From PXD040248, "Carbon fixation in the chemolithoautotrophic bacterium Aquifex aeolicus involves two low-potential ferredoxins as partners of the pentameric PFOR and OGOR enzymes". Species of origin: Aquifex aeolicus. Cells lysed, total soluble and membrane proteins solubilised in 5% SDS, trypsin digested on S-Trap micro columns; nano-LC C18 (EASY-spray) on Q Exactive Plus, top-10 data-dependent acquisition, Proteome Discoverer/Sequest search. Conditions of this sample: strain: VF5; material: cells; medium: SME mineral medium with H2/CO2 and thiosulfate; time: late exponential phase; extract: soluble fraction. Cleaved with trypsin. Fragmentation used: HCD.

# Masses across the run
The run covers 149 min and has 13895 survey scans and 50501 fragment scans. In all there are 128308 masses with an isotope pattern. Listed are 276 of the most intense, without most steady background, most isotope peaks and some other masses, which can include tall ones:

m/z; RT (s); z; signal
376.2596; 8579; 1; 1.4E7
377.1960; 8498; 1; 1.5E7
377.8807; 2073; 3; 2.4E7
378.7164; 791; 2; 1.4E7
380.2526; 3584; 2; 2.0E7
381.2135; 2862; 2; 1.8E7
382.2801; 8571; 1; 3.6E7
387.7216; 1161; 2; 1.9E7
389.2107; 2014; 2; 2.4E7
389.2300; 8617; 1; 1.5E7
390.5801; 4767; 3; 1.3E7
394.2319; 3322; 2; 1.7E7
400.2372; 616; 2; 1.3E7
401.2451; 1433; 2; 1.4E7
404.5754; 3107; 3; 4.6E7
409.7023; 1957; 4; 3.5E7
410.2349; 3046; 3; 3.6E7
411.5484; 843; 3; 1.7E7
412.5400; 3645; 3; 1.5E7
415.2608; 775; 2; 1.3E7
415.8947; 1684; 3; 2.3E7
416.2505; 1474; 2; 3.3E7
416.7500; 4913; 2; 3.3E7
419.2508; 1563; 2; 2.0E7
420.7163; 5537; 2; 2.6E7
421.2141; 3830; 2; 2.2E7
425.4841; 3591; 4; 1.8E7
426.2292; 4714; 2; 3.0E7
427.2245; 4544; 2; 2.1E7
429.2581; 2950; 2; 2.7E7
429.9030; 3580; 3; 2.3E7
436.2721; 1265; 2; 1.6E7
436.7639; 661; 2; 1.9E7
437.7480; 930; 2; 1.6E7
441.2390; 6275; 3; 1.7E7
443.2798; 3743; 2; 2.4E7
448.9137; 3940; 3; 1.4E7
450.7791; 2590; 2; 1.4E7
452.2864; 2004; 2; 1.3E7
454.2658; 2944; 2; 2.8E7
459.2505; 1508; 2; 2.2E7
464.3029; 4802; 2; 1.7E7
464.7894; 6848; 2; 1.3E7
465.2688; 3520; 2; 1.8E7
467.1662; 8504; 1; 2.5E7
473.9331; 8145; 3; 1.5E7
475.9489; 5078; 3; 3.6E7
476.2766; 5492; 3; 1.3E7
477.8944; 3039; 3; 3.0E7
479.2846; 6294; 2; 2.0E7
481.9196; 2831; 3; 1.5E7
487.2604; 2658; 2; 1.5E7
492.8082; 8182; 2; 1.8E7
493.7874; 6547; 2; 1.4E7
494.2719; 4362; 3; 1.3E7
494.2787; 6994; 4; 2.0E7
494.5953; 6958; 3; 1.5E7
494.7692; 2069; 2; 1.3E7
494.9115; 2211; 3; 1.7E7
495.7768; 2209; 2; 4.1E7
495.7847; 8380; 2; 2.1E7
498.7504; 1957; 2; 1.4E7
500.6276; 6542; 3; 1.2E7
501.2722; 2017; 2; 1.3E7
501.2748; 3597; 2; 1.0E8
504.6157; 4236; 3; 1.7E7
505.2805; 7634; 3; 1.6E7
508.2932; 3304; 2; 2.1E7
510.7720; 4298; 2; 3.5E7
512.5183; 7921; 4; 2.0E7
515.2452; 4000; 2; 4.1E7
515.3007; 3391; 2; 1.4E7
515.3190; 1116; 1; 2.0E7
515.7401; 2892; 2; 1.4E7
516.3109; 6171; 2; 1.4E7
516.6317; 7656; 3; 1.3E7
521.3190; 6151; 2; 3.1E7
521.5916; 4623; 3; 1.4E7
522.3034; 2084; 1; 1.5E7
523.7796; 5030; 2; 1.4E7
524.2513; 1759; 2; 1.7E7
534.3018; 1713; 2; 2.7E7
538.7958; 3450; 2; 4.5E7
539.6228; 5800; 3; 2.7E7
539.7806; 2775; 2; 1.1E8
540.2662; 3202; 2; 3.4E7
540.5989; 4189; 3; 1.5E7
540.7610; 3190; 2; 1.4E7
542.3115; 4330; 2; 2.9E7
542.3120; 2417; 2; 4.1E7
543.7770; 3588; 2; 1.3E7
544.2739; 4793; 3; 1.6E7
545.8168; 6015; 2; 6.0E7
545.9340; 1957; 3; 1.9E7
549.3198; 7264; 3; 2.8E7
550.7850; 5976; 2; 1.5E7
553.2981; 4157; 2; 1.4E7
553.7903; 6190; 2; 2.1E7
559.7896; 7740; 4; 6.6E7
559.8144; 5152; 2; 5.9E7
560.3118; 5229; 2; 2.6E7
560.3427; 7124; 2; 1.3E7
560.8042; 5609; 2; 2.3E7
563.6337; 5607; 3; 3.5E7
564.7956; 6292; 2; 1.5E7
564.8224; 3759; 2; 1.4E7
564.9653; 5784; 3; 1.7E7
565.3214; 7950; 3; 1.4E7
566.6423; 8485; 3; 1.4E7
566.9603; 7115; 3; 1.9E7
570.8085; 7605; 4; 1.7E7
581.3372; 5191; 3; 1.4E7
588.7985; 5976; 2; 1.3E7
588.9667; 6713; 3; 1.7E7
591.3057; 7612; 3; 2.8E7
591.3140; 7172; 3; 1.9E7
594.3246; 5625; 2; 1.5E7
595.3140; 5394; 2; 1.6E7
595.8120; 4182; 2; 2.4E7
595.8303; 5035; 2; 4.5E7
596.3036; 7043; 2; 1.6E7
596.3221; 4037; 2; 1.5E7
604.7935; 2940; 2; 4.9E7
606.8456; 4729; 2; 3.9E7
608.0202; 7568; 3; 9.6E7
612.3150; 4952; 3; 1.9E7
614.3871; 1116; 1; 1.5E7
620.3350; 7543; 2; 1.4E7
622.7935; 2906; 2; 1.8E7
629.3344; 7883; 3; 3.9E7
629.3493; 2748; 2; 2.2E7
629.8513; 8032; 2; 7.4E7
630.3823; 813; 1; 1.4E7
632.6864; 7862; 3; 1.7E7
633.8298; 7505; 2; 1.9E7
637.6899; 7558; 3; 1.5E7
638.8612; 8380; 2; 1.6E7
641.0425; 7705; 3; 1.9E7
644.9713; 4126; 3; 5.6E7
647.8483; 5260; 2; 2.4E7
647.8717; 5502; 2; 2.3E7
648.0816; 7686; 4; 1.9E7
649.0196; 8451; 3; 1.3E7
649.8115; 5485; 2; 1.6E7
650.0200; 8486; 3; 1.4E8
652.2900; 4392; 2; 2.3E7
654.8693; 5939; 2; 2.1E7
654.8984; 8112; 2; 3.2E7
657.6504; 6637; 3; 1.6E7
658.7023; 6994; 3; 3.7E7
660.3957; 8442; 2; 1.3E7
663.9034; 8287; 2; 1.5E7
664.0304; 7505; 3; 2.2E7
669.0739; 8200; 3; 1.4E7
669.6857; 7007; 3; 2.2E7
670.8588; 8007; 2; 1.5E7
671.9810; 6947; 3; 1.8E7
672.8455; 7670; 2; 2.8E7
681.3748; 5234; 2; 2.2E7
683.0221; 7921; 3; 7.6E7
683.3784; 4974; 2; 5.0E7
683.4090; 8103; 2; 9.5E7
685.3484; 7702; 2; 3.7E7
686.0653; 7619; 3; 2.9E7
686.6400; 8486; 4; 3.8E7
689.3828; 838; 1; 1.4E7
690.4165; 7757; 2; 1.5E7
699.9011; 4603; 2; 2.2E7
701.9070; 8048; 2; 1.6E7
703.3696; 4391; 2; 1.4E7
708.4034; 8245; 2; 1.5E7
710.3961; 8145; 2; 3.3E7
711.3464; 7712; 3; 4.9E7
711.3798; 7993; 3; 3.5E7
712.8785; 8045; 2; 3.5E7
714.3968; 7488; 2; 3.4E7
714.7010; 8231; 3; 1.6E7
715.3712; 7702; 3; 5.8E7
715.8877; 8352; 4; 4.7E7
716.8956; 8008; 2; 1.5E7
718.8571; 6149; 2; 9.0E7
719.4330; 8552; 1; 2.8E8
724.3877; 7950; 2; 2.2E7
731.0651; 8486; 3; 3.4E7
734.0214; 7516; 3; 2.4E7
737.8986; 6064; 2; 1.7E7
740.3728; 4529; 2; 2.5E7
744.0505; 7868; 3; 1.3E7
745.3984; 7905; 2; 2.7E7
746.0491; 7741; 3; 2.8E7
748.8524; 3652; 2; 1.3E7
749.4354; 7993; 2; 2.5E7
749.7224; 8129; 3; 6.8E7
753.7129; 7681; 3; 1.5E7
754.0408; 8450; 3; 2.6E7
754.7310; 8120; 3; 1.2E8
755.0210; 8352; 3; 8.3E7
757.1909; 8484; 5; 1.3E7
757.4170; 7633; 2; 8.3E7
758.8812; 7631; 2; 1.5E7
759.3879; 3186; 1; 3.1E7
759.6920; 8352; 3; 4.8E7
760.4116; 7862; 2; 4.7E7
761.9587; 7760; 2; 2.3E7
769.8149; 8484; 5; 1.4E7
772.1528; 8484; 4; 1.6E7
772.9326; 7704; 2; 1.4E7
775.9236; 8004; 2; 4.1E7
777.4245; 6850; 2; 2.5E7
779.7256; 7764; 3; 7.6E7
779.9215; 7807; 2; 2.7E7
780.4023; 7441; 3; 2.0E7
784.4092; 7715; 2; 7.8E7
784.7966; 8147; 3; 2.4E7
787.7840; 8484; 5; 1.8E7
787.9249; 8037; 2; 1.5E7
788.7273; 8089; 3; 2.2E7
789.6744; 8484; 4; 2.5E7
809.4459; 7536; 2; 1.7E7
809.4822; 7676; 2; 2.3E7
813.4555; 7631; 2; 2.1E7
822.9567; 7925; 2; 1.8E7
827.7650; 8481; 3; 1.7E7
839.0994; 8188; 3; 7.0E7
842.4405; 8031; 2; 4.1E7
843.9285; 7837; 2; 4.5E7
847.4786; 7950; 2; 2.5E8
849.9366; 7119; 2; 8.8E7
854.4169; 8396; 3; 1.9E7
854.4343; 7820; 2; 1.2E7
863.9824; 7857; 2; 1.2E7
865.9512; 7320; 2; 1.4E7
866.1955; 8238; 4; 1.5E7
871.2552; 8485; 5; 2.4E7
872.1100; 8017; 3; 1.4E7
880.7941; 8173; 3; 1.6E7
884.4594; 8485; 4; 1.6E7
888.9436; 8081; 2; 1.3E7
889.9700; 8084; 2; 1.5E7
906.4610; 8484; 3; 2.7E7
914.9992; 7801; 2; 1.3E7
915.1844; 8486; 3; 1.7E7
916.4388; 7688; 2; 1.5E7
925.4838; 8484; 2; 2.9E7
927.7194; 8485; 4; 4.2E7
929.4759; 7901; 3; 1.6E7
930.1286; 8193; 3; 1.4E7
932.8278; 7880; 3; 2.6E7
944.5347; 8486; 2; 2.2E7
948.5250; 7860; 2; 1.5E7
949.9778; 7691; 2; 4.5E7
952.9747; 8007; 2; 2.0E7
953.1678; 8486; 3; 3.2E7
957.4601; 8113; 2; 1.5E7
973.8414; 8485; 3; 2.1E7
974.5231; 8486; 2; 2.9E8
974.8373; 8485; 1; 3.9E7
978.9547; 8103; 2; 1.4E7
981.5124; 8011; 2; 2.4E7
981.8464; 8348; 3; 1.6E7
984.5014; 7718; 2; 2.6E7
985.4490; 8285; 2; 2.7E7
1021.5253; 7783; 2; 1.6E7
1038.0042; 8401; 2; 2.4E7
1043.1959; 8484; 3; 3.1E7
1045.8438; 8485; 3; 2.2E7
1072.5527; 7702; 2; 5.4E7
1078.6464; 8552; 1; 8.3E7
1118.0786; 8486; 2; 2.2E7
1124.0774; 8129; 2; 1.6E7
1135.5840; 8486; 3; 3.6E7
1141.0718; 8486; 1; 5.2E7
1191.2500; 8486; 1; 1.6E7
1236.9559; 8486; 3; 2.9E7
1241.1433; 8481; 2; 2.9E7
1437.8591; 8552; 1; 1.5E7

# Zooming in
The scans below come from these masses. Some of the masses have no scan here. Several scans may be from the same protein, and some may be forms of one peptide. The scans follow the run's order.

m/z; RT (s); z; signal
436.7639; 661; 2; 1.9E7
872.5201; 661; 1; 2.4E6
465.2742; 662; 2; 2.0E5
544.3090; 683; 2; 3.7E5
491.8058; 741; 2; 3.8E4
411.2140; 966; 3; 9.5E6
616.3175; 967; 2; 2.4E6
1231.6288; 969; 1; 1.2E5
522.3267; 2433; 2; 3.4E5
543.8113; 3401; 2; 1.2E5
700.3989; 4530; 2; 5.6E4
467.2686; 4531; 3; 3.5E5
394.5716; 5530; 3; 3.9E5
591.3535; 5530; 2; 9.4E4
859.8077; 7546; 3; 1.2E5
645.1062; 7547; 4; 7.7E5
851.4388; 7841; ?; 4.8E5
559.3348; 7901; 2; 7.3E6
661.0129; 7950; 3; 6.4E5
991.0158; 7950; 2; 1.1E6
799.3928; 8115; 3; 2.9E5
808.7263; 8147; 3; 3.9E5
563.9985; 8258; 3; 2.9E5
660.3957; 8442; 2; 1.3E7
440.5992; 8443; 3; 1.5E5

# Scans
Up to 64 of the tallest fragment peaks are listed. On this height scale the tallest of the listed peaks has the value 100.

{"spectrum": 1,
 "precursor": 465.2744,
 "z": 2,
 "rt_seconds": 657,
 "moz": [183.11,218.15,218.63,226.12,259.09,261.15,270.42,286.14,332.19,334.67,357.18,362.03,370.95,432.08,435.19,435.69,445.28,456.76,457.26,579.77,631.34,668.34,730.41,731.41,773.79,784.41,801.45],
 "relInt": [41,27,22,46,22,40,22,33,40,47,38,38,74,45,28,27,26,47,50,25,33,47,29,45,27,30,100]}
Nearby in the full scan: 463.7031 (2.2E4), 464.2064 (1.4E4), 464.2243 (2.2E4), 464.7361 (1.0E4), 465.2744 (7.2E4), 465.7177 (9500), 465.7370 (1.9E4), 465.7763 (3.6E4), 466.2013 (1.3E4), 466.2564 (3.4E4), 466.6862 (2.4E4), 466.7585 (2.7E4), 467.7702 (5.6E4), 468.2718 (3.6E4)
Candidates, best first: {"KAVE[+57.0215]IANK": 0.90}
Protein: Succinate--CoA ligase [ADP-forming] subunit beta (sucC, O67546)
Marked peaks: 801.45 [y7] | 457.26 [parent-NH3++ iso1] | 456.76 [parent-NH3++] | 183.11 [b2-NH3] | 261.15 [y2] | 332.19 [y3] | 357.18 [int(AVE[+57.0215])] | 631.34 [y5] | 784.41 [y7-NH3] | 730.41 [y6] | 445.28 [y4]

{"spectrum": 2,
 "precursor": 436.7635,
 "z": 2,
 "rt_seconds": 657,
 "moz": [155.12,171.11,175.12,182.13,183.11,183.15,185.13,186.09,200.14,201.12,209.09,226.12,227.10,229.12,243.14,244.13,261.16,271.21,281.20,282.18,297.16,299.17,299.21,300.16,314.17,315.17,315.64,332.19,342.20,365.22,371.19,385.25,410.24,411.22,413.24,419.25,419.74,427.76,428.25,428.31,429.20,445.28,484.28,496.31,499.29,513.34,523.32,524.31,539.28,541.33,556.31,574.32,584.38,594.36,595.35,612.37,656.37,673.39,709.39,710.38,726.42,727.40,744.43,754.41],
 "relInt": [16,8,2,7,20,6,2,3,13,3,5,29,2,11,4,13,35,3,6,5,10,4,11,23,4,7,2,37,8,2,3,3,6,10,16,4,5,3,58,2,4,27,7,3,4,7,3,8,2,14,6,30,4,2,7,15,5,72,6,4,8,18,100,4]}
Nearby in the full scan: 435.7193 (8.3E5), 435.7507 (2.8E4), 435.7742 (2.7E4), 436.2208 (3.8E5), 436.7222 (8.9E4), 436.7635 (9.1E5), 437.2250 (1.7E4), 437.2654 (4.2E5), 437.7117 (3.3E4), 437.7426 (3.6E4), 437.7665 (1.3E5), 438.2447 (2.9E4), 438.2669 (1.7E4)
Against scan 1, this peptide measures about 57.02 Da lighter. Recurring here: that scan's y2, y3 and y4. Moved by the same mass: that scan's y5 to 574.32, y6 to 673.39, y7 to 744.43.
Candidates, best first: {"KAVEIANK": 0.99}
Protein: Succinate--CoA ligase [ADP-forming] subunit beta (sucC, O67546)
Marked peaks: 744.43 [y7] | 673.39 [y6] | 428.25 [b4] | 332.19 [y3] | 261.16 [y2] | 574.32 [y5] | 445.28 [y4] | 300.16 [int(AVE)] | 183.11 [b2-NH3] | 727.40 [y7-NH3] | 413.24 [int(AVEI)] | 612.37 [b6] | 541.33 [b5] | 244.13 [y2-NH3] | 200.14 [b2] | 229.12 [int(VE)] | 299.21 [b3] | 411.22 [b4-NH3] | 171.11 [int(AV)] | 342.20 [int(VEI)] | 726.42 [b7] | 524.31 [b5-NH3] | 315.17 [y3-NH3] | 595.35 [b6-NH3] | 182.13 [b2-H2O] | 513.34 [a5] | 410.24 [b4-H2O] | 709.39 [b7-NH3] | 281.20 [b3-H2O] | 556.31 [y5-H2O] | 282.18 [b3-NH3] | 656.37 [y6-NH3] | 299.17 [int(IAN)] | 584.38 [a6] | 243.14 [y2-H2O] | 523.32 [b5-H2O] | 186.09 [int(AN)] | 201.12 [int(VE-CO)] | 427.76 [parent-H2O++] | 271.21 [a3] | 185.13 [int(IA)] | 594.36 [b6-H2O]

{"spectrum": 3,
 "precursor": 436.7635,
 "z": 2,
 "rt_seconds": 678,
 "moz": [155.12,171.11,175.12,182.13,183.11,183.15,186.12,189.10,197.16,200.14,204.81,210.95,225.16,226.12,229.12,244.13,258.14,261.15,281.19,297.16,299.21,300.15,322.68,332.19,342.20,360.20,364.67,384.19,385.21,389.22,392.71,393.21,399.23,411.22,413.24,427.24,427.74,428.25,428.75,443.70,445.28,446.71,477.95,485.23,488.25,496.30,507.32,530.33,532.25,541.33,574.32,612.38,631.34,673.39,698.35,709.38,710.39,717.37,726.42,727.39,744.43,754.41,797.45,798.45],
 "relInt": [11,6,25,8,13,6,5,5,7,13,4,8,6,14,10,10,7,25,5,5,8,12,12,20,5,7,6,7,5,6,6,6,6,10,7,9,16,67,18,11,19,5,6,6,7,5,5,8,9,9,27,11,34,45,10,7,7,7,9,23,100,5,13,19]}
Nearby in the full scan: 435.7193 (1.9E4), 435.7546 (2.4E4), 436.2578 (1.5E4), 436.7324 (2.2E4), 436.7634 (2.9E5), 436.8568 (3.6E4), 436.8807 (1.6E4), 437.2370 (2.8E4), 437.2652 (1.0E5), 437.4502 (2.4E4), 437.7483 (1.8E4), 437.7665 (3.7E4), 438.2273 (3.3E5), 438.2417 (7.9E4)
The same precursor as scan 2 and at about the same time. Shared peaks include that scan's b6, b7, y2, y3, y4, y5, y6 and y7.
Candidates, best first: {"KAVEIANK": 0.99}
Protein: Succinate--CoA ligase [ADP-forming] subunit beta (sucC, O67546)
Marked peaks: 744.43 [y7] | 428.25 [b4] | 673.39 [y6] | 574.32 [y5] | 261.15 [y2] | 727.39 [y7-NH3] | 332.19 [y3] | 445.28 [y4] | 183.11 [b2-NH3] | 200.14 [b2] | 300.15 [int(AVE)] | 612.38 [b6] | 229.12 [int(VE)] | 244.13 [y2-NH3] | 411.22 [b4-NH3] | 726.42 [b7] | 541.33 [b5] | 182.13 [b2-H2O] | 299.21 [b3] | 709.38 [b7-NH3] | 413.24 [int(AVEI)] | 171.11 [int(AV)] | 342.20 [int(VEI)] | 281.19 [b3-H2O]

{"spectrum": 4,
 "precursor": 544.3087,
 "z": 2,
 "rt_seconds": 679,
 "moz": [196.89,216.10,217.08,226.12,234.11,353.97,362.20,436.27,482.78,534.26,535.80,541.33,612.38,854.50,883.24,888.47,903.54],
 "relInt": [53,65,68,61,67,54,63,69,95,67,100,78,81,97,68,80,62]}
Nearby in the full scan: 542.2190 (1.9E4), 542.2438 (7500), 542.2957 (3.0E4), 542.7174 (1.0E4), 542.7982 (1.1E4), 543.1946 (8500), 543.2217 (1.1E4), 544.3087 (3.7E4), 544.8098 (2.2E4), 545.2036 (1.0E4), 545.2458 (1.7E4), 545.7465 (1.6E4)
Against scan 2, the neutral mass is about 215.09 Da heavier. Recurring here: that scan's b5 and b6. Shifted by that mass: scan 2's y6 to 888.47 (y8 here).
Candidates, best first: {"KAVEIANKQS": 0.99}
Protein: Succinate--CoA ligase [ADP-forming] subunit beta (sucC, O67546)
Marked peaks: 535.80 [parent-NH3++] | 854.50 [b8] | 482.78 [b9-H2O++] | 612.38 [b6] | 888.47 [y8] | 541.33 [b5] | 217.08 [y2-NH3] | 234.11 [y2] | 216.10 [y2-H2O] | 362.20 [y3]

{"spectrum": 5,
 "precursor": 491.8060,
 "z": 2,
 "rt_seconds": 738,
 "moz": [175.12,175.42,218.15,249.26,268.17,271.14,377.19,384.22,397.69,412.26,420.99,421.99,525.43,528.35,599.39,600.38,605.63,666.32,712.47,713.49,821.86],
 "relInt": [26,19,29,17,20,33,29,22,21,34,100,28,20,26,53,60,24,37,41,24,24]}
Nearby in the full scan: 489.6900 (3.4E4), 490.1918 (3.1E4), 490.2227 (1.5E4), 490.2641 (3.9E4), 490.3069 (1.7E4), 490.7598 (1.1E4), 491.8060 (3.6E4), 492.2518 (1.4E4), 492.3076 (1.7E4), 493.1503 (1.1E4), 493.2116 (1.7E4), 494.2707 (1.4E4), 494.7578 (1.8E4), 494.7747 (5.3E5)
Candidates, best first: unassigned

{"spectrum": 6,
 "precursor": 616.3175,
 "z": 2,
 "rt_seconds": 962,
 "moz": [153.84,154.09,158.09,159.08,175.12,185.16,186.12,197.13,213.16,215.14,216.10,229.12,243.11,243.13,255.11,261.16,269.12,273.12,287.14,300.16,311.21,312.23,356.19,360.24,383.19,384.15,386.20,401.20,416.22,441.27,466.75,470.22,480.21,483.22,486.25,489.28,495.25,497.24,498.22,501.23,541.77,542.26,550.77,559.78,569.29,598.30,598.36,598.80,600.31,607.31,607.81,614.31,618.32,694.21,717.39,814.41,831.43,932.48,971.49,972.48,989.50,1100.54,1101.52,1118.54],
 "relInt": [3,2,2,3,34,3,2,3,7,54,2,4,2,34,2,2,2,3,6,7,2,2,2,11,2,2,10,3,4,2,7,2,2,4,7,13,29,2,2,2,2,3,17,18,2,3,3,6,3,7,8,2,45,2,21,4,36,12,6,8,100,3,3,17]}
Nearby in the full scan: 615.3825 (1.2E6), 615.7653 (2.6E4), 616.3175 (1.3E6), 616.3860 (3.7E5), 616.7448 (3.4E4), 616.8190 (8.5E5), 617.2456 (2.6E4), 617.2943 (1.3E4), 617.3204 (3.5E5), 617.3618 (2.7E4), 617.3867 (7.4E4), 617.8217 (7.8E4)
Candidates, best first: {"LEGTNVEEGKR": 0.99}
Protein: Succinate--CoA ligase [ADP-forming] subunit beta (sucC, O67546)
Marked peaks: 989.50 [y9] | 215.14 [a2] | 618.32 [y5] | 831.43 [y7] | 243.13 [b2] | 175.12 [y1] | 495.25 [y9++] | 717.39 [y6] | 559.78 [y10++] | 550.77 [y10-H2O++] | 1118.54 [y10] | 489.28 [y4] | 932.48 [y8] | 360.24 [y3] | 607.81 [parent-NH3++] | 972.48 [y9-NH3] | 607.31 [parent-H2O++] | 300.16 [b3] | 466.75 [y8++] | 486.25 [y9-H2O++] | 971.49 [y9-H2O] | 814.41 [y7-NH3] | 416.22 [y7++] | 229.12 [int(VE)] | 1100.54 [y10-H2O] | 1101.52 [y10-NH3] | 600.31 [y5-H2O] | 273.12 [int(GTN)] | 159.08 [int(GT)] | 401.20 [b4] | 498.22 [b5-NH3] | 497.24 [b5-H2O] | 158.09 [y1-NH3] | 383.19 [b4-H2O] | 186.12 [int(GK)] | 614.31 [b6] | 216.10 [int(TN)] | 255.11 [int(GTN-H2O)]

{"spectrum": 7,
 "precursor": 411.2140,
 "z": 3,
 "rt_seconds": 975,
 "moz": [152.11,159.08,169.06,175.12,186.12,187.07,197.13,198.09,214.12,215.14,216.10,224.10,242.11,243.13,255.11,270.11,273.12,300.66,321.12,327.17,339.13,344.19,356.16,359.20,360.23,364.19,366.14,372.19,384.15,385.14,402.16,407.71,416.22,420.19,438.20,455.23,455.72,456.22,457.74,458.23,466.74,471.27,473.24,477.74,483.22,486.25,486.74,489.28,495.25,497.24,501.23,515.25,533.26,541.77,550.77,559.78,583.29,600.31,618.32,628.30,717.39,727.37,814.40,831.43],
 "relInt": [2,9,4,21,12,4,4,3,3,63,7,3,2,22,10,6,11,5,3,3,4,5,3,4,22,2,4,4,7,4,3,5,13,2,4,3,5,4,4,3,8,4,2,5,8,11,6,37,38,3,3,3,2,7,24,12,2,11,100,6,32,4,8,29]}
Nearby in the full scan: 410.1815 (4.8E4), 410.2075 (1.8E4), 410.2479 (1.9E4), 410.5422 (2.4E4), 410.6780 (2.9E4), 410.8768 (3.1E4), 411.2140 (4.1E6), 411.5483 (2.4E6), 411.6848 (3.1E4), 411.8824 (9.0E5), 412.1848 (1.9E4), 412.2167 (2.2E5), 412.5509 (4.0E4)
The same neutral mass as scan 6, at another charge and at about the same time. Shared peaks include that scan's y4, y5, y6, y7, y7++, y8++, y9++ and y10++.
Candidates, best first: {"LEGTNVEEGKR": 0.99}
Protein: Succinate--CoA ligase [ADP-forming] subunit beta (sucC, O67546)
Marked peaks: 618.32 [y5] | 215.14 [a2] | 495.25 [y9++] | 489.28 [y4] | 717.39 [y6] | 831.43 [y7] | 550.77 [y10-H2O++] | 360.23 [y3] | 243.13 [b2] | 175.12 [y1] | 416.22 [y7++] | 559.78 [y10++] | 186.12 [int(GK)] | 600.31 [y5-H2O] | 486.25 [y9-H2O++] | 273.12 [int(GTN)] | 255.11 [int(GTN-H2O)] | 159.08 [int(GT)] | 814.40 [y7-NH3] | 466.74 [y8++] | 216.10 [int(TN)] | 486.74 [y9-NH3++] | 407.71 [y7-NH3++] | 300.66 [y5-H2O++] | 471.27 [y4-H2O] | 457.74 [y8-H2O++] | 169.06 [int(EG-H2O)] | 372.19 [int(GTNV)] | 187.07 [int(EG)] | 359.20 [y6++] | 458.23 [y8-NH3++] | 198.09 [int(TN-H2O)] | 214.12 [int(NV)] | 402.16 [int(EGTN)] | 515.25 [b5] | 497.24 [b5-H2O]

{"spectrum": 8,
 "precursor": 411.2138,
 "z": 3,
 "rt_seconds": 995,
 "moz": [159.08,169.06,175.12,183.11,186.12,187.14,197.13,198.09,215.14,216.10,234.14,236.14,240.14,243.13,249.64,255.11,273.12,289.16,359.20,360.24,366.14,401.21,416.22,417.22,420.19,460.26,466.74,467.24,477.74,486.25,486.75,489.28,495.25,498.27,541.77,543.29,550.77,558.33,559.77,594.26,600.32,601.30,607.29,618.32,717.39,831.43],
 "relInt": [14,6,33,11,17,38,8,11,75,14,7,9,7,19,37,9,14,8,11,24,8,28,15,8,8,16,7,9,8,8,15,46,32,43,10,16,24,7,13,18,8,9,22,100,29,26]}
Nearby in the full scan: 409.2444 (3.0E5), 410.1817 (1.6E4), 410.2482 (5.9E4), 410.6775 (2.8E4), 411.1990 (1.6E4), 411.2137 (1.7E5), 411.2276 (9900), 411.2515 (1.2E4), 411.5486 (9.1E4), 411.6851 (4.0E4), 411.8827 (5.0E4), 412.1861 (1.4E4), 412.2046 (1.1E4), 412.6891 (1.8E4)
The same precursor as scan 7 and at about the same time. Recurring here: that scan's y4, y5, y6, y6++, y7, y7++, y8++ and y9++.
Candidates, best first: {"LEGTNVEEGKR": 0.99}
Protein: Succinate--CoA ligase [ADP-forming] subunit beta (sucC, O67546)
Marked peaks: 618.32 [y5] | 215.14 [a2] | 489.28 [y4] | 175.12 [y1] | 495.25 [y9++] | 717.39 [y6] | 831.43 [y7] | 550.77 [y10-H2O++] | 360.24 [y3] | 243.13 [b2] | 186.12 [int(GK)] | 416.22 [y7++] | 486.75 [y9-NH3++] | 216.10 [int(TN)] | 273.12 [int(GTN)] | 159.08 [int(GT)] | 359.20 [y6++] | 198.09 [int(TN-H2O)] | 601.30 [y5-NH3] | 255.11 [int(GTN-H2O)] | 600.32 [y5-H2O] | 486.25 [y9-H2O++] | 466.74 [y8++]

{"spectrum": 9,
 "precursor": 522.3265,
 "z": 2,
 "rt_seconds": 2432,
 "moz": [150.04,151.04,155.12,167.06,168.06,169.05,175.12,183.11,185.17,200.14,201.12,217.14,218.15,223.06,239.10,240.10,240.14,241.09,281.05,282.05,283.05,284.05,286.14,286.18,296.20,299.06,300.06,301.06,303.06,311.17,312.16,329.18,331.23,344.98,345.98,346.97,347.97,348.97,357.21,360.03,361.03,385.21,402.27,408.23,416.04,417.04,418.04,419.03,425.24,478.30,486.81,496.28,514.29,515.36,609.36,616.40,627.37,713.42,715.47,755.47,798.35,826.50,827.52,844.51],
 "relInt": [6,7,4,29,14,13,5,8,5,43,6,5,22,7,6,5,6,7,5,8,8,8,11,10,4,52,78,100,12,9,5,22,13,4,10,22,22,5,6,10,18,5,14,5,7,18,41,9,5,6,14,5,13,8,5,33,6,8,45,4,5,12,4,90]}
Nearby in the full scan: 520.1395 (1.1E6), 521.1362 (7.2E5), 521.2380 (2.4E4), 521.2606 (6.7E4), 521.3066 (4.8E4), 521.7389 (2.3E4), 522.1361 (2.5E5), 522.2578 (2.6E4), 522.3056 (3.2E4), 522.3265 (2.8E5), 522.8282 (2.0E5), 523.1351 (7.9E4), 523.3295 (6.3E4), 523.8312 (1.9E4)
Candidates, best first: {"AKEVTLAIAK": 0.99}
Protein: Small ribosomal subunit protein uS5 (rpsE, O67563)
Marked peaks: 844.51 [y8] | 715.47 [y7] | 200.14 [b2] | 616.40 [y6] | 329.18 [b3] | 218.15 [y2] | 486.81 [y9++] | 402.27 [y4] | 331.23 [y3] | 826.50 [b8] | 286.18 [int(TLA)] | 311.17 [b3-H2O] | 183.11 [b2-NH3] | 713.42 [b7] | 515.36 [y5] | 478.30 [y9-NH3++] | 201.12 [y2-NH3] | 357.21 [b7++] | 312.16 [b3-NH3]

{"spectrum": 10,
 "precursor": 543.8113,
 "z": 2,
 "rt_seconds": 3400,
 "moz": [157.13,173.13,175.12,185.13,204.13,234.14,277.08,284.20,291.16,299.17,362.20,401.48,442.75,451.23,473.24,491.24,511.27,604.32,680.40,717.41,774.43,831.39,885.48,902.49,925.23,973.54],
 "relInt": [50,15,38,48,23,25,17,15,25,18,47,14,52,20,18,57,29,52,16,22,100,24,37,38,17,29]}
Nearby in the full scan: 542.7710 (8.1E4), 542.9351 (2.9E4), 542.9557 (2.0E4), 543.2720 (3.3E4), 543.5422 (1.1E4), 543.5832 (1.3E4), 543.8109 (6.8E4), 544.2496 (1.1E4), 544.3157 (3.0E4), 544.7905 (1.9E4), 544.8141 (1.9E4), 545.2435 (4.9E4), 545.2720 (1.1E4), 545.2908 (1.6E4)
Candidates, best first: unassigned

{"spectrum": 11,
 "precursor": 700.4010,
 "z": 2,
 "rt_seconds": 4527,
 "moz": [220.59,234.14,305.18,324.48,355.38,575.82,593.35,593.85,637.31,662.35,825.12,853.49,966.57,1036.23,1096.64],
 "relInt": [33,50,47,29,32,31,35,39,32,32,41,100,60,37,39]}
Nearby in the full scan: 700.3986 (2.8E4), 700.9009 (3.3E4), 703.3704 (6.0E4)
Candidates, best first: {"VDRLAQGLIEASK": 0.90}
Protein: Succinate--CoA ligase [ADP-forming] subunit beta (sucC, O67546)
Marked peaks: 853.49 [b8] | 966.57 [b9] | 234.14 [y2] | 305.18 [y3] | 593.85 [y11++ iso1] | 593.35 [y11++]

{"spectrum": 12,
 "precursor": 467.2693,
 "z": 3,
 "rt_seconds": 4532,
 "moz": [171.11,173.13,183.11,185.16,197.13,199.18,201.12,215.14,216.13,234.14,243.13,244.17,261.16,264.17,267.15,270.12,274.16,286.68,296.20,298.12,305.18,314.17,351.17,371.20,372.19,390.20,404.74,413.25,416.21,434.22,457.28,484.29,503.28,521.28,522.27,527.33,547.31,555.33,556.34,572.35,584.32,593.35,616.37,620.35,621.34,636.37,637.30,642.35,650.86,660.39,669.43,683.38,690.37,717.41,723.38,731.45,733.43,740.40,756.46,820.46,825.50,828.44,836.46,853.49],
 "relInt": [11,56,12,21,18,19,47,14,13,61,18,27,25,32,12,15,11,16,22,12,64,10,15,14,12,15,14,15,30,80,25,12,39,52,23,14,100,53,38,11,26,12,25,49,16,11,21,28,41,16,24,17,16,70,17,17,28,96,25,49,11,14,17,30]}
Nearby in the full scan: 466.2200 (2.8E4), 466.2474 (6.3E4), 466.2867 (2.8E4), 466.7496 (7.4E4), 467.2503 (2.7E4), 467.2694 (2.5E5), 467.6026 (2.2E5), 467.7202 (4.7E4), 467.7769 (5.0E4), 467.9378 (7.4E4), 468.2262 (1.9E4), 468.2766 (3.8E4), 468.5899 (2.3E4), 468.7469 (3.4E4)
Same neutral mass as scan 11, at another charge and at about the same time. Shared peaks include that scan's b8, y2, y3 and y11++.
Candidates, best first: {"VDRLAQGLIEASK": 0.99}
Protein: Succinate--CoA ligase [ADP-forming] subunit beta (sucC, O67546)
Marked peaks: 547.31 [y5] | 740.40 [b7] | 434.22 [y4] | 717.41 [y7] | 305.18 [y3] | 234.14 [y2] | 555.33 [b5] | 650.86 [y12++] | 416.21 [y4-H2O] | 853.49 [b8] | 642.35 [y12-NH3++] | 243.13 [int(IE)] | 723.38 [b7-NH3] | 836.46 [b8-NH3] | 683.38 [b6] | 660.39 [y6] | 371.20 [b3] | 215.14 [int(IE-CO)] | 828.44 [y8-NH3] | 527.33 [a5] | 216.13 [y2-H2O] | 593.35 [y11++] | 484.29 [b4] | 825.50 [a8] | 274.16 [y5++] | 171.11 [int(GL)] | 314.17 [int(IEA)]

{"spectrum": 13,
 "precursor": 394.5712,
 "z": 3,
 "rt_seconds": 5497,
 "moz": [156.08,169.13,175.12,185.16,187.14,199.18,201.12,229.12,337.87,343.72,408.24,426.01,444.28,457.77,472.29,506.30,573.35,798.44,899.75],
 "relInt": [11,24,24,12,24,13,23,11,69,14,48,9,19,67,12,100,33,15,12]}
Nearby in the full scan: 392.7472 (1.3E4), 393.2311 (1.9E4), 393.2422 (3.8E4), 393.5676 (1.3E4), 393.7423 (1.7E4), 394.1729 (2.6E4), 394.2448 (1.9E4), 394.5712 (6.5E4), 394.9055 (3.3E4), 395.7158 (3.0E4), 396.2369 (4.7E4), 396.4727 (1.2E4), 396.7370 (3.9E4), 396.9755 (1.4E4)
Candidates, best first: {"GLPVEEILRR": 0.99}
Protein: Small ribosomal subunit protein uS5 (rpsE, O67563)
Marked peaks: 506.30 [y8++] | 337.87 [y8+++] | 457.77 [y7++] | 408.24 [y6++] | 175.12 [y1] | 201.12 [int(VE-CO)] | 798.44 [y6-NH3] | 343.72 [y5++] | 229.12 [int(VE)]

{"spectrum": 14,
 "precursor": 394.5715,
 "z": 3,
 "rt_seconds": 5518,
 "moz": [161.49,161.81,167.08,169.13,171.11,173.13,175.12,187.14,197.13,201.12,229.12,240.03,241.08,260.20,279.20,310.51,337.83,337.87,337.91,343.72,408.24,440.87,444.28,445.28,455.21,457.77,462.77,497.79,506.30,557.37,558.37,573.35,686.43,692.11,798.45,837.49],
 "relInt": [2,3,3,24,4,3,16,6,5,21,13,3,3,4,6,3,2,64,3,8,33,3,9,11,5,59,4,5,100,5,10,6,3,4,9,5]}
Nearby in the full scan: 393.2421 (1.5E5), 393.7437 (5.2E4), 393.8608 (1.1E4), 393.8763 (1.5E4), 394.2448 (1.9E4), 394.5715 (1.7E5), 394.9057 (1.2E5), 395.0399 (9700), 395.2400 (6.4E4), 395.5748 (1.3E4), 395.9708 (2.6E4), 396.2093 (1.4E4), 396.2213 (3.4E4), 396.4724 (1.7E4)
The same precursor as scan 13 and at about the same time. The peaks in common include that scan's y1, y5++, y6++, y7++, y8++ and y8+++.
Candidates, best first: {"GLPVEEILRR": 0.99}
Protein: Small ribosomal subunit protein uS5 (rpsE, O67563)
Marked peaks: 506.30 [y8++] | 337.87 [y8+++] | 457.77 [y7++] | 408.24 [y6++] | 169.13 [int(PV-CO)] | 201.12 [int(VE-CO)] | 175.12 [y1] | 229.12 [int(VE)] | 798.45 [y6-NH3] | 343.72 [y5++] | 279.20 [y4++] | 197.13 [int(PV)] | 455.21 [int(PVEE)] | 497.79 [y8-NH3++] | 171.11 [b2] | 686.43 [y5]

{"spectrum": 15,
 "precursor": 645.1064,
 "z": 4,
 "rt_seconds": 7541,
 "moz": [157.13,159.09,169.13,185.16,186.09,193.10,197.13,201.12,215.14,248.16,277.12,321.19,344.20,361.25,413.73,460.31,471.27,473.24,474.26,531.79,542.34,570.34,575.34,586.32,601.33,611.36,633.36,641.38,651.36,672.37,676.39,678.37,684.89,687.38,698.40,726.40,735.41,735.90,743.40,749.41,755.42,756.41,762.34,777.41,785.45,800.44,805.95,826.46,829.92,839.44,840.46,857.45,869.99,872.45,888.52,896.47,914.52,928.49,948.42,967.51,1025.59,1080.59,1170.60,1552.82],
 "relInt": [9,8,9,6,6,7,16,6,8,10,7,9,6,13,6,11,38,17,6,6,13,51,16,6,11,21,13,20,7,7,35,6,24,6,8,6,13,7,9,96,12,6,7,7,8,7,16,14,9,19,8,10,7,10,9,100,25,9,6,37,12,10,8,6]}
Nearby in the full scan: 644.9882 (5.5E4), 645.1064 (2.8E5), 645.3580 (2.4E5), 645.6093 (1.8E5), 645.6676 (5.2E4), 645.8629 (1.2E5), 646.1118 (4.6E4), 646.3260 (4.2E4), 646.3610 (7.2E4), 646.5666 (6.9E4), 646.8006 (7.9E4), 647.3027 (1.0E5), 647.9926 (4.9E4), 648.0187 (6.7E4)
Candidates, best first: {"RGTGVVAGGAAKPVFELAGYTDVLTK": 0.99}
Protein: Small ribosomal subunit protein uS5 (rpsE, O67563)
Marked peaks: 896.47 [y8] | 749.41 [b16++] | 570.34 [b6] | 471.27 [b5] | 967.51 [y9] | 676.39 [y6] | 684.89 [b15++] | 611.36 [b14++] | 641.38 [b7] | 839.44 [y7] | 473.24 [int(PVFE)] | 805.95 [b17++] | 197.13 [int(PV)] | 575.34 [y5] | 826.46 [b10] | 361.25 [y3] | 542.34 [a6] | 1025.59 [b12] | 755.42 [b9] | 460.31 [y4] | 248.16 [y2] | 1080.59 [y10] | 169.13 [int(PV-CO)] | 321.19 [b7++] | 698.40 [b8] | 215.14 [int(LT)] | 869.99 [b19++] | 277.12 [int(FE)] | 1552.82 [y14] | 413.73 [b10++] | 186.09 [int(AGG)] | 344.20 [int(PVF)] | 531.79 [y10-H2O++]

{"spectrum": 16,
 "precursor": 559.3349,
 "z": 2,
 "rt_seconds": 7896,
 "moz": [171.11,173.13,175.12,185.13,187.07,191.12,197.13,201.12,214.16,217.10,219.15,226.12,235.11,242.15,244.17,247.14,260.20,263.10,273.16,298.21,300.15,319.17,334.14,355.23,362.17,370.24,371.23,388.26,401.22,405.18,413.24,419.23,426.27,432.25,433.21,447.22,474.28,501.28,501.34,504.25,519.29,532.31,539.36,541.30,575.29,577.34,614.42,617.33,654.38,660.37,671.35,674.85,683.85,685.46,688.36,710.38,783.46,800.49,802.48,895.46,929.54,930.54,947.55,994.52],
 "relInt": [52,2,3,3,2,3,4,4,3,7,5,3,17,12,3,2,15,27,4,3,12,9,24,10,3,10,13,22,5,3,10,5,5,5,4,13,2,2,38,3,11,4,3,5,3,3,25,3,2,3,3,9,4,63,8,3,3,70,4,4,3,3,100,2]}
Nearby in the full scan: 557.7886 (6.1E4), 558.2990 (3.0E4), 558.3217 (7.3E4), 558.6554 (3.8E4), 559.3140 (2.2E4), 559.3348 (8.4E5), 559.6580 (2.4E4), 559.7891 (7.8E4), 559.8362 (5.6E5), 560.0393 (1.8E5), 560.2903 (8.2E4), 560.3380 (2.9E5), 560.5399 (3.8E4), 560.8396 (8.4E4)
Candidates, best first: {"AVFDALLQLK": 0.99}
Protein: Small ribosomal subunit protein uS5 (rpsE, O67563)
Marked peaks: 947.55 [y8] | 800.49 [y7] | 685.46 [y6] | 171.11 [b2] | 501.34 [y4] | 263.10 [int(FD)] | 614.42 [y5] | 334.14 [int(FDA)] | 388.26 [y3] | 235.11 [int(FD-CO)] | 260.20 [y2] | 371.23 [y3-NH3] | 447.22 [int(FDAL)] | 300.15 [int(DAL)] | 242.15 [int(LQ)] | 355.23 [int(LLQ)] | 370.24 [y3-H2O] | 413.24 [int(DALL)] | 426.27 [int(ALLQ)] | 219.15 [int(VF-CO)] | 433.21 [b4] | 617.33 [b6] | 185.13 [int(AL)] | 298.21 [int(ALL)] | 504.25 [b5] | 362.17 [int(VFD)] | 930.54 [y8-NH3] | 929.54 [y8-H2O] | 783.46 [y7-NH3] | 214.16 [int(LQ-CO)] | 247.14 [int(VF)] | 187.07 [int(DA)] | 474.28 [y8++]

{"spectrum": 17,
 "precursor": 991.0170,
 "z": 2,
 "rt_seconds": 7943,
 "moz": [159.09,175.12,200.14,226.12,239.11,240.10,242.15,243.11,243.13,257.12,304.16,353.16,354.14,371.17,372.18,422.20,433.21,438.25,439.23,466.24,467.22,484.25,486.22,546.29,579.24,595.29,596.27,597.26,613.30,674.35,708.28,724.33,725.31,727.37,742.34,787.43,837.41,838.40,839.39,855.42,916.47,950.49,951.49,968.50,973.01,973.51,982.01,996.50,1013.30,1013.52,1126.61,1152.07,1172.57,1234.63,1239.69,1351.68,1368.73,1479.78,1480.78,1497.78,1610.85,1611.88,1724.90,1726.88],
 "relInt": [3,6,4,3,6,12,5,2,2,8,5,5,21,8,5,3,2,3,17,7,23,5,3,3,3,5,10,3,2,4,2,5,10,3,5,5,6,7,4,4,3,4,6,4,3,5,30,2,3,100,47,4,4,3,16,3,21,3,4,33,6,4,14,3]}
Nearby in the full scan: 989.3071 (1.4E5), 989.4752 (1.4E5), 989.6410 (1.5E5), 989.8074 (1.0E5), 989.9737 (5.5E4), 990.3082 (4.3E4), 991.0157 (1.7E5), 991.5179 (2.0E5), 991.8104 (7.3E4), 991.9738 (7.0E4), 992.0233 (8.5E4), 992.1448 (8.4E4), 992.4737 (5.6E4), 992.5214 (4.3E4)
Candidates, best first: {"QQNIEEILPELQLEER": 0.99}
Protein: Small ribosomal subunit protein uS5 (rpsE, O67563)
Marked peaks: 1013.52 [y8] | 1126.61 [y9] | 1497.78 [y12] | 982.01 [parent-H2O++] | 467.22 [b4-NH3] | 354.14 [b3-NH3] | 1368.73 [y11] | 1239.69 [y10] | 1724.90 [y14] | 240.10 [b2-NH3] | 725.31 [b6-NH3] | 596.27 [b5-NH3] | 371.17 [b3] | 257.12 [b2] | 838.40 [b7-NH3] | 466.24 [b4-H2O] | 1610.85 [y13] | 239.11 [b2-H2O] | 951.49 [b8-NH3] | 175.12 [y1] | 837.41 [b7-H2O] | 242.15 [int(LQ)] | 304.16 [y2] | 742.34 [b6] | 724.33 [b6-H2O] | 484.25 [b4] | 372.18 [int(IEE)] | 787.43 [y6] | 595.29 [b5-H2O] | 353.16 [b3-H2O] | 968.50 [b8] | 1480.78 [y12-H2O iso1] | 674.35 [y5] | 855.42 [b7] | 950.49 [b8-H2O] | 486.22 [int(NIEE)] | 1479.78 [y12-H2O] | 546.29 [y4] | 916.47 [y7] | 243.11 [int(QN)] | 433.21 [y3] | 613.30 [b5] | 996.50 [y8-NH3] | 243.13 [int(IE)]

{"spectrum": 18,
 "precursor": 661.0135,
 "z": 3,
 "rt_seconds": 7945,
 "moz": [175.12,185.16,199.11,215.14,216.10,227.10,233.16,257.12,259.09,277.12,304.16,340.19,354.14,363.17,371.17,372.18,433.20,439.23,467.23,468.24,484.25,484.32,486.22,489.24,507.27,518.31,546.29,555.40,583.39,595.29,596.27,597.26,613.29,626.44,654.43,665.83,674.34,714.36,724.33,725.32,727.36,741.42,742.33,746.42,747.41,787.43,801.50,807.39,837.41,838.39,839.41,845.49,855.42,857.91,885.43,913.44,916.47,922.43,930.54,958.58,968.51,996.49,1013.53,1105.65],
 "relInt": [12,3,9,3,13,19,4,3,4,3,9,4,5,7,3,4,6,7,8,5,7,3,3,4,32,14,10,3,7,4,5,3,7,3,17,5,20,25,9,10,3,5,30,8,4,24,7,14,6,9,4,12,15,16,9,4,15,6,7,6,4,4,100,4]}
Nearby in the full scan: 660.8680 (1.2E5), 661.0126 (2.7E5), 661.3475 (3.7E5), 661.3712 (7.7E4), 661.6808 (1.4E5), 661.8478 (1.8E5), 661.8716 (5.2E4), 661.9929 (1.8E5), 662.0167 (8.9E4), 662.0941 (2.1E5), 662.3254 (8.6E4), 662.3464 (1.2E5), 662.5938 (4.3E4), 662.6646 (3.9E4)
The same neutral mass as scan 17, at another charge and at about the same time. Shared peaks include scan 17's y1, y2, y3, y4, y5, y6, y7 and y8.
Candidates, best first: {"QQNIEEILPELQLEER": 0.99}
Protein: Small ribosomal subunit protein uS5 (rpsE, O67563)
Marked peaks: 1013.53 [y8] | 507.27 [y8++] | 742.33 [b6] | 787.43 [y6] | 674.34 [y5] | 227.10 [int(PE)] | 855.42 [b7] | 916.47 [y7] | 175.12 [y1] | 725.32 [b6-NH3] | 546.29 [y4] | 304.16 [y2] | 199.11 [int(PE-CO)] | 838.39 [b7-NH3] | 724.33 [b6-H2O] | 467.23 [b4-NH3] | 484.25 [b4] | 613.29 [b5] | 837.41 [b7-H2O] | 433.20 [y3] | 354.14 [b3-NH3] | 596.27 [b5-NH3] | 996.49 [y8-NH3] | 340.19 [int(LPE)] | 372.18 [int(IEE)] | 595.29 [b5-H2O] | 968.51 [b8] | 259.09 [int(EE)] | 371.17 [b3] | 257.12 [b2] | 486.22 [int(NIEE)]

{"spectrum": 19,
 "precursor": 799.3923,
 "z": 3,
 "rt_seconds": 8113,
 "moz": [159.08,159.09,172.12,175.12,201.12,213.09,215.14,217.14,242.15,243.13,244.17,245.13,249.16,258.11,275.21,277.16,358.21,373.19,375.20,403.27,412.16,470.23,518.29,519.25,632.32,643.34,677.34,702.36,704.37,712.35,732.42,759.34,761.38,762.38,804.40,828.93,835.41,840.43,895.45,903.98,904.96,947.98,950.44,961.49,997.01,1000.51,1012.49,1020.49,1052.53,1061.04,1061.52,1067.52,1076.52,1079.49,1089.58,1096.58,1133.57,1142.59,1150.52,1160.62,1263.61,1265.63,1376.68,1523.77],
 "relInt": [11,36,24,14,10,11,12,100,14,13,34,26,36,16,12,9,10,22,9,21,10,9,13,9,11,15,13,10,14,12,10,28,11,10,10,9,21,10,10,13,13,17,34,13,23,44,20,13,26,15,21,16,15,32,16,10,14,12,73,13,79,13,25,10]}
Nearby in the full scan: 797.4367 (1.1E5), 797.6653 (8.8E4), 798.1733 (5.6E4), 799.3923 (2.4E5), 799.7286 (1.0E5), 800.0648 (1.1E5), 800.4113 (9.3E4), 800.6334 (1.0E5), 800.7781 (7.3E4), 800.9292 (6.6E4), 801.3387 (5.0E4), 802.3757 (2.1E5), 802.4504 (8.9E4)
Candidates, best first: {"MLQESGLNFIIAEDMWDGAKK": 0.99}
Protein: Succinate--CoA ligase [ADP-forming] subunit beta (sucC, O67546)
Marked peaks: 217.14 [a2] | 1263.61 [y11] | 1150.52 [y10] | 159.09 [immonium W] | 950.44 [y8] | 1079.49 [y9] | 245.13 [b2] | 1376.68 [y12] | 373.19 [b3] | 403.27 [y4] | 835.41 [y7] | 1012.49 [y18++] | 947.98 [y17++] | 258.11 [int(QE)] | 1067.52 [y19-H2O++] | 1076.52 [y19++] | 1133.57 [b10] | 704.37 [y6] | 242.15 [int(LQ)] | 1020.49 [b9] | 518.29 [y5] | 275.21 [y2] | 762.38 [y13++] | 1523.77 [y13] | 895.45 [y16-H2O++] | 375.20 [int(LNF)]

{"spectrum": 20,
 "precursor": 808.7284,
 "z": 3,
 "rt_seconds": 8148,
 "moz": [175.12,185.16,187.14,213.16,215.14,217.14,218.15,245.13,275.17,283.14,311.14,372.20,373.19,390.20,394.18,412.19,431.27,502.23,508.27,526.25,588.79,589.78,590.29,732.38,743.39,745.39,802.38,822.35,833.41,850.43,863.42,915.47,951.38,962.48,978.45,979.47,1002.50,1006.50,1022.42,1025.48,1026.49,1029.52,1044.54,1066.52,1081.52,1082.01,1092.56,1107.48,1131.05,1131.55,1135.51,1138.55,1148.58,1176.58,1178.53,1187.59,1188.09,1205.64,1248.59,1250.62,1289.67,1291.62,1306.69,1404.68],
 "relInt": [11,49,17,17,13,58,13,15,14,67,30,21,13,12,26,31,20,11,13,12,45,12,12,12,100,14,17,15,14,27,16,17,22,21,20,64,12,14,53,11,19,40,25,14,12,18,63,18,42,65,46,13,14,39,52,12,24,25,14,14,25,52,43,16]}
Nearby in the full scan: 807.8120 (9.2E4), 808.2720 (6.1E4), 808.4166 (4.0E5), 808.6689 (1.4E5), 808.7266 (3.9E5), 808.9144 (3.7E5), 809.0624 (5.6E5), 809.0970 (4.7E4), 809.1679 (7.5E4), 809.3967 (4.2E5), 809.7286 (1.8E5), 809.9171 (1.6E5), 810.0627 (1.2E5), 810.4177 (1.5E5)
Candidates, best first: {"RMLQESGLNFIIAEDMWDGAK": 0.99}
Protein: Succinate--CoA ligase [ADP-forming] subunit beta (sucC, O67546)
Marked peaks: 1022.42 [y9] | 1135.51 [y10] | 588.79 [b10++] | 1029.52 [b9] | 1176.58 [b10] | 850.43 [b15-H2O++] | 1289.67 [b11] | 951.38 [y8] | 802.38 [b7] | 915.47 [b8] | 822.35 [y7] | 1148.58 [a10] | 1248.59 [y11] | 275.17 [y3] | 373.19 [b6++] | 218.15 [y2] | 390.20 [y4] | 502.23 [int(MLQE)]
Apparently also in the isolation window: FYTLLEDNLDFVK, charge 2, m/z 808.91; its peaks: 311.14 [b2] | 412.19 [b3] | 508.27 [y4] | 979.47 [y8] | 1092.56 [y9] | 1205.64 [y10] | 1306.69 [y11]

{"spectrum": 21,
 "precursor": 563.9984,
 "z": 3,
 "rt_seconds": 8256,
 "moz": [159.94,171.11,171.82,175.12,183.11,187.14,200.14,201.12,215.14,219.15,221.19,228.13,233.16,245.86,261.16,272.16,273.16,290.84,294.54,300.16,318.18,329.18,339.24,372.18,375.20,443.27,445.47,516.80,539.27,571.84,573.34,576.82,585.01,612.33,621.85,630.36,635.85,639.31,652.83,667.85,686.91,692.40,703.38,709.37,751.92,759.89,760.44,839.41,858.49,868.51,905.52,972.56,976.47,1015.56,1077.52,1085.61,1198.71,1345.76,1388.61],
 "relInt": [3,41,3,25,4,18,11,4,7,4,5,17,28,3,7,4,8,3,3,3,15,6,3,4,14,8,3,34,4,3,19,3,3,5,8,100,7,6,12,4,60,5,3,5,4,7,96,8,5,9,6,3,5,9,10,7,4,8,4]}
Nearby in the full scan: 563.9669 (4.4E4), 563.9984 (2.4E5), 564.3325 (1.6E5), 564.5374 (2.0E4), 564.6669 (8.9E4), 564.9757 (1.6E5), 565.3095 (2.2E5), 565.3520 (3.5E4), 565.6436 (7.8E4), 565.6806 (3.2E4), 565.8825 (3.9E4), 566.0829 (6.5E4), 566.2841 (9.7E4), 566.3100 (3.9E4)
Candidates, best first: {"AVFINIFGGILRVDR": 0.99}
Protein: Succinate--CoA ligase [ADP-forming] subunit beta (sucC, O67546)
Marked peaks: 630.36 [y11++] | 760.44 [y13++] | 686.91 [y12++] | 171.11 [b2] | 516.80 [y9++] | 233.16 [int(FI-CO)] | 175.12 [y1] | 573.34 [y10++] | 228.13 [int(IN)] | 318.18 [b3] | 375.20 [int(FIN)] | 200.14 [int(IN-CO)] | 1015.56 [b10-NH3] | 273.16 [y4++] | 443.27 [y8++] | 621.85 [y11-NH3++] | 261.16 [int(FI)] | 751.92 [y13-NH3++]
Apparently also in the isolation window: GITINITHVEYETAK, charge 3, m/z 563.63; its peaks: 272.16 [b3] | 839.41 [y7] | 976.47 [y8] | 1077.52 [y9]

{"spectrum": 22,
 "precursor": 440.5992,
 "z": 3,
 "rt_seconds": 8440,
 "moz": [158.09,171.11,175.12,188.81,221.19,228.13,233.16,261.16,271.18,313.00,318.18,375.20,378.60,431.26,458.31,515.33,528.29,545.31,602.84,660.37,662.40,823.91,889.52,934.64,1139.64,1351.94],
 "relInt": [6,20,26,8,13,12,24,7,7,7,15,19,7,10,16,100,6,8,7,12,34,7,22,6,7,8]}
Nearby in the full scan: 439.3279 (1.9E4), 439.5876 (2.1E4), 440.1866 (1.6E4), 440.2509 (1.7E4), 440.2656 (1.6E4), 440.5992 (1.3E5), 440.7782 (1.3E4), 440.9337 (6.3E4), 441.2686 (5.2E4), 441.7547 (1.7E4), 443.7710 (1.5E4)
Relative to scan 21, the neutral mass is about 370.20 Da lighter. Shared peaks include that scan's b2, b3 and y1.
Candidates, best first: {"AVFINIFGGILR": 0.99}
Protein: Succinate--CoA ligase [ADP-forming] subunit beta (sucC, O67546)
Marked peaks: 515.33 [y5] | 662.40 [y6] | 175.12 [y1] | 233.16 [int(FI-CO)] | 889.52 [y8] | 171.11 [b2] | 375.20 [int(FIN)] | 458.31 [y4] | 318.18 [b3] | 228.13 [int(IN)] | 431.26 [b4] | 545.31 [b5] | 261.16 [int(FI)] | 271.18 [y2-NH3] | 158.09 [y1-NH3] | 528.29 [b5-NH3]

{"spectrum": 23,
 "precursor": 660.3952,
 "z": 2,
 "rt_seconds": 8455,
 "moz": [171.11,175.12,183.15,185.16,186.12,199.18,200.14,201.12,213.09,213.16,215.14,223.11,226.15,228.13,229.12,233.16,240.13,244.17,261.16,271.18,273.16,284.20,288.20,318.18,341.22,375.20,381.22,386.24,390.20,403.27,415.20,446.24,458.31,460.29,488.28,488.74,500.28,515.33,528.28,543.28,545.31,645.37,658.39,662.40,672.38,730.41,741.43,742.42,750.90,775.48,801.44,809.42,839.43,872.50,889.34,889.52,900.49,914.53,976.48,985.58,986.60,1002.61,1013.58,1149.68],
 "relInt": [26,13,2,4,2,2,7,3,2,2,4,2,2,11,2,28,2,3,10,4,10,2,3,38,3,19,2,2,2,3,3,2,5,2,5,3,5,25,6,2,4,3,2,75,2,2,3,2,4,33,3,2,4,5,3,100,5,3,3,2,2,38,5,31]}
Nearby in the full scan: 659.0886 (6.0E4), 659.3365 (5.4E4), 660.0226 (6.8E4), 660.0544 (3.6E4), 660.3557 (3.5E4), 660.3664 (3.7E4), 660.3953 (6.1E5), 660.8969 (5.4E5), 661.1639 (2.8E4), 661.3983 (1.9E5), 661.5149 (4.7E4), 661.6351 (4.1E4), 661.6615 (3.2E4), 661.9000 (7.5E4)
The same neutral mass as scan 22, at another charge and at about the same time. Shared peaks include that scan's b2, b3, b5, y1, y4, y5, y6 and y8.
Candidates, best first: {"AVFINIFGGILR": 0.99}
Protein: Succinate--CoA ligase [ADP-forming] subunit beta (sucC, O67546)
Marked peaks: 889.52 [y8] | 662.40 [y6] | 1002.61 [y9] | 318.18 [b3] | 775.48 [y7] | 1149.68 [y10] | 233.16 [int(FI-CO)] | 171.11 [b2] | 515.33 [y5] | 375.20 [int(FIN)] | 175.12 [y1] | 228.13 [int(IN)] | 261.16 [int(FI)] | 200.14 [int(IN-CO)] | 528.28 [b5-NH3] | 872.50 [y8-NH3] | 488.28 [int(FINI)] | 458.31 [y4] | 545.31 [b5] | 271.18 [y2-NH3] | 288.20 [y2] | 645.37 [y6-NH3] | 341.22 [int(INI)] | 658.39 [b6] | 284.20 [int(GIL)] | 985.58 [y9-NH3]

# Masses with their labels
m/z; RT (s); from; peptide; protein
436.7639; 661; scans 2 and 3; KAVEIANK; sucC
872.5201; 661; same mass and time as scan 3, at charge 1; KAVEIANK; sucC
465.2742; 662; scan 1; KAVE[+57.0215]IANK; sucC
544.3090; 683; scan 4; KAVEIANKQS; sucC
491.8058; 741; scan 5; unknown; -
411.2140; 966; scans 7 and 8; LEGTNVEEGKR; sucC
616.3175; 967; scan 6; LEGTNVEEGKR; sucC
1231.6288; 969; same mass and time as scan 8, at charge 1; LEGTNVEEGKR; sucC
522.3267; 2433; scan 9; AKEVTLAIAK; rpsE
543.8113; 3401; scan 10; unknown; -
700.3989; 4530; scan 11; VDRLAQGLIEASK; sucC
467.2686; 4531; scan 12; VDRLAQGLIEASK; sucC
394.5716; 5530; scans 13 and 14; GLPVEEILRR; rpsE
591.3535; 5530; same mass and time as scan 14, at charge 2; GLPVEEILRR; rpsE
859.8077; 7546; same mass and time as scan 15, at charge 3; RGTGVVAGGAAKPVFELAGYTDVLTK; rpsE
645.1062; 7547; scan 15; RGTGVVAGGAAKPVFELAGYTDVLTK; rpsE
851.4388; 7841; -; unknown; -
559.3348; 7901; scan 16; AVFDALLQLK; rpsE
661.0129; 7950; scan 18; QQNIEEILPELQLEER; rpsE
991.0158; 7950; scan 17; QQNIEEILPELQLEER; rpsE
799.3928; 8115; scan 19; MLQESGLNFIIAEDMWDGAKK; sucC
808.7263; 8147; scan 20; RMLQESGLNFIIAEDMWDGAK; sucC
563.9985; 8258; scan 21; AVFINIFGGILRVDR; sucC
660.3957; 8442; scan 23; AVFINIFGGILR; sucC
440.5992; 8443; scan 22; AVFINIFGGILR; sucC

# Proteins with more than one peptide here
- Scans 1, 2, 3, 4, 6, 7, 8, 11, 12, 19, 20, 21, 22 and 23: 8 peptides of Succinate--CoA ligase [ADP-forming] subunit beta (sucC, O67546). These scans cover residues 309-333 and 345-385 of its 385 residues.
- Scans 9, 13, 14, 15, 16, 17 and 18: 5 peptides of Small ribosomal subunit protein uS5 (rpsE, O67563). These scans cover residues 16-31, 70-79, 118-143, 156-165 and 175-184 of its 208 residues.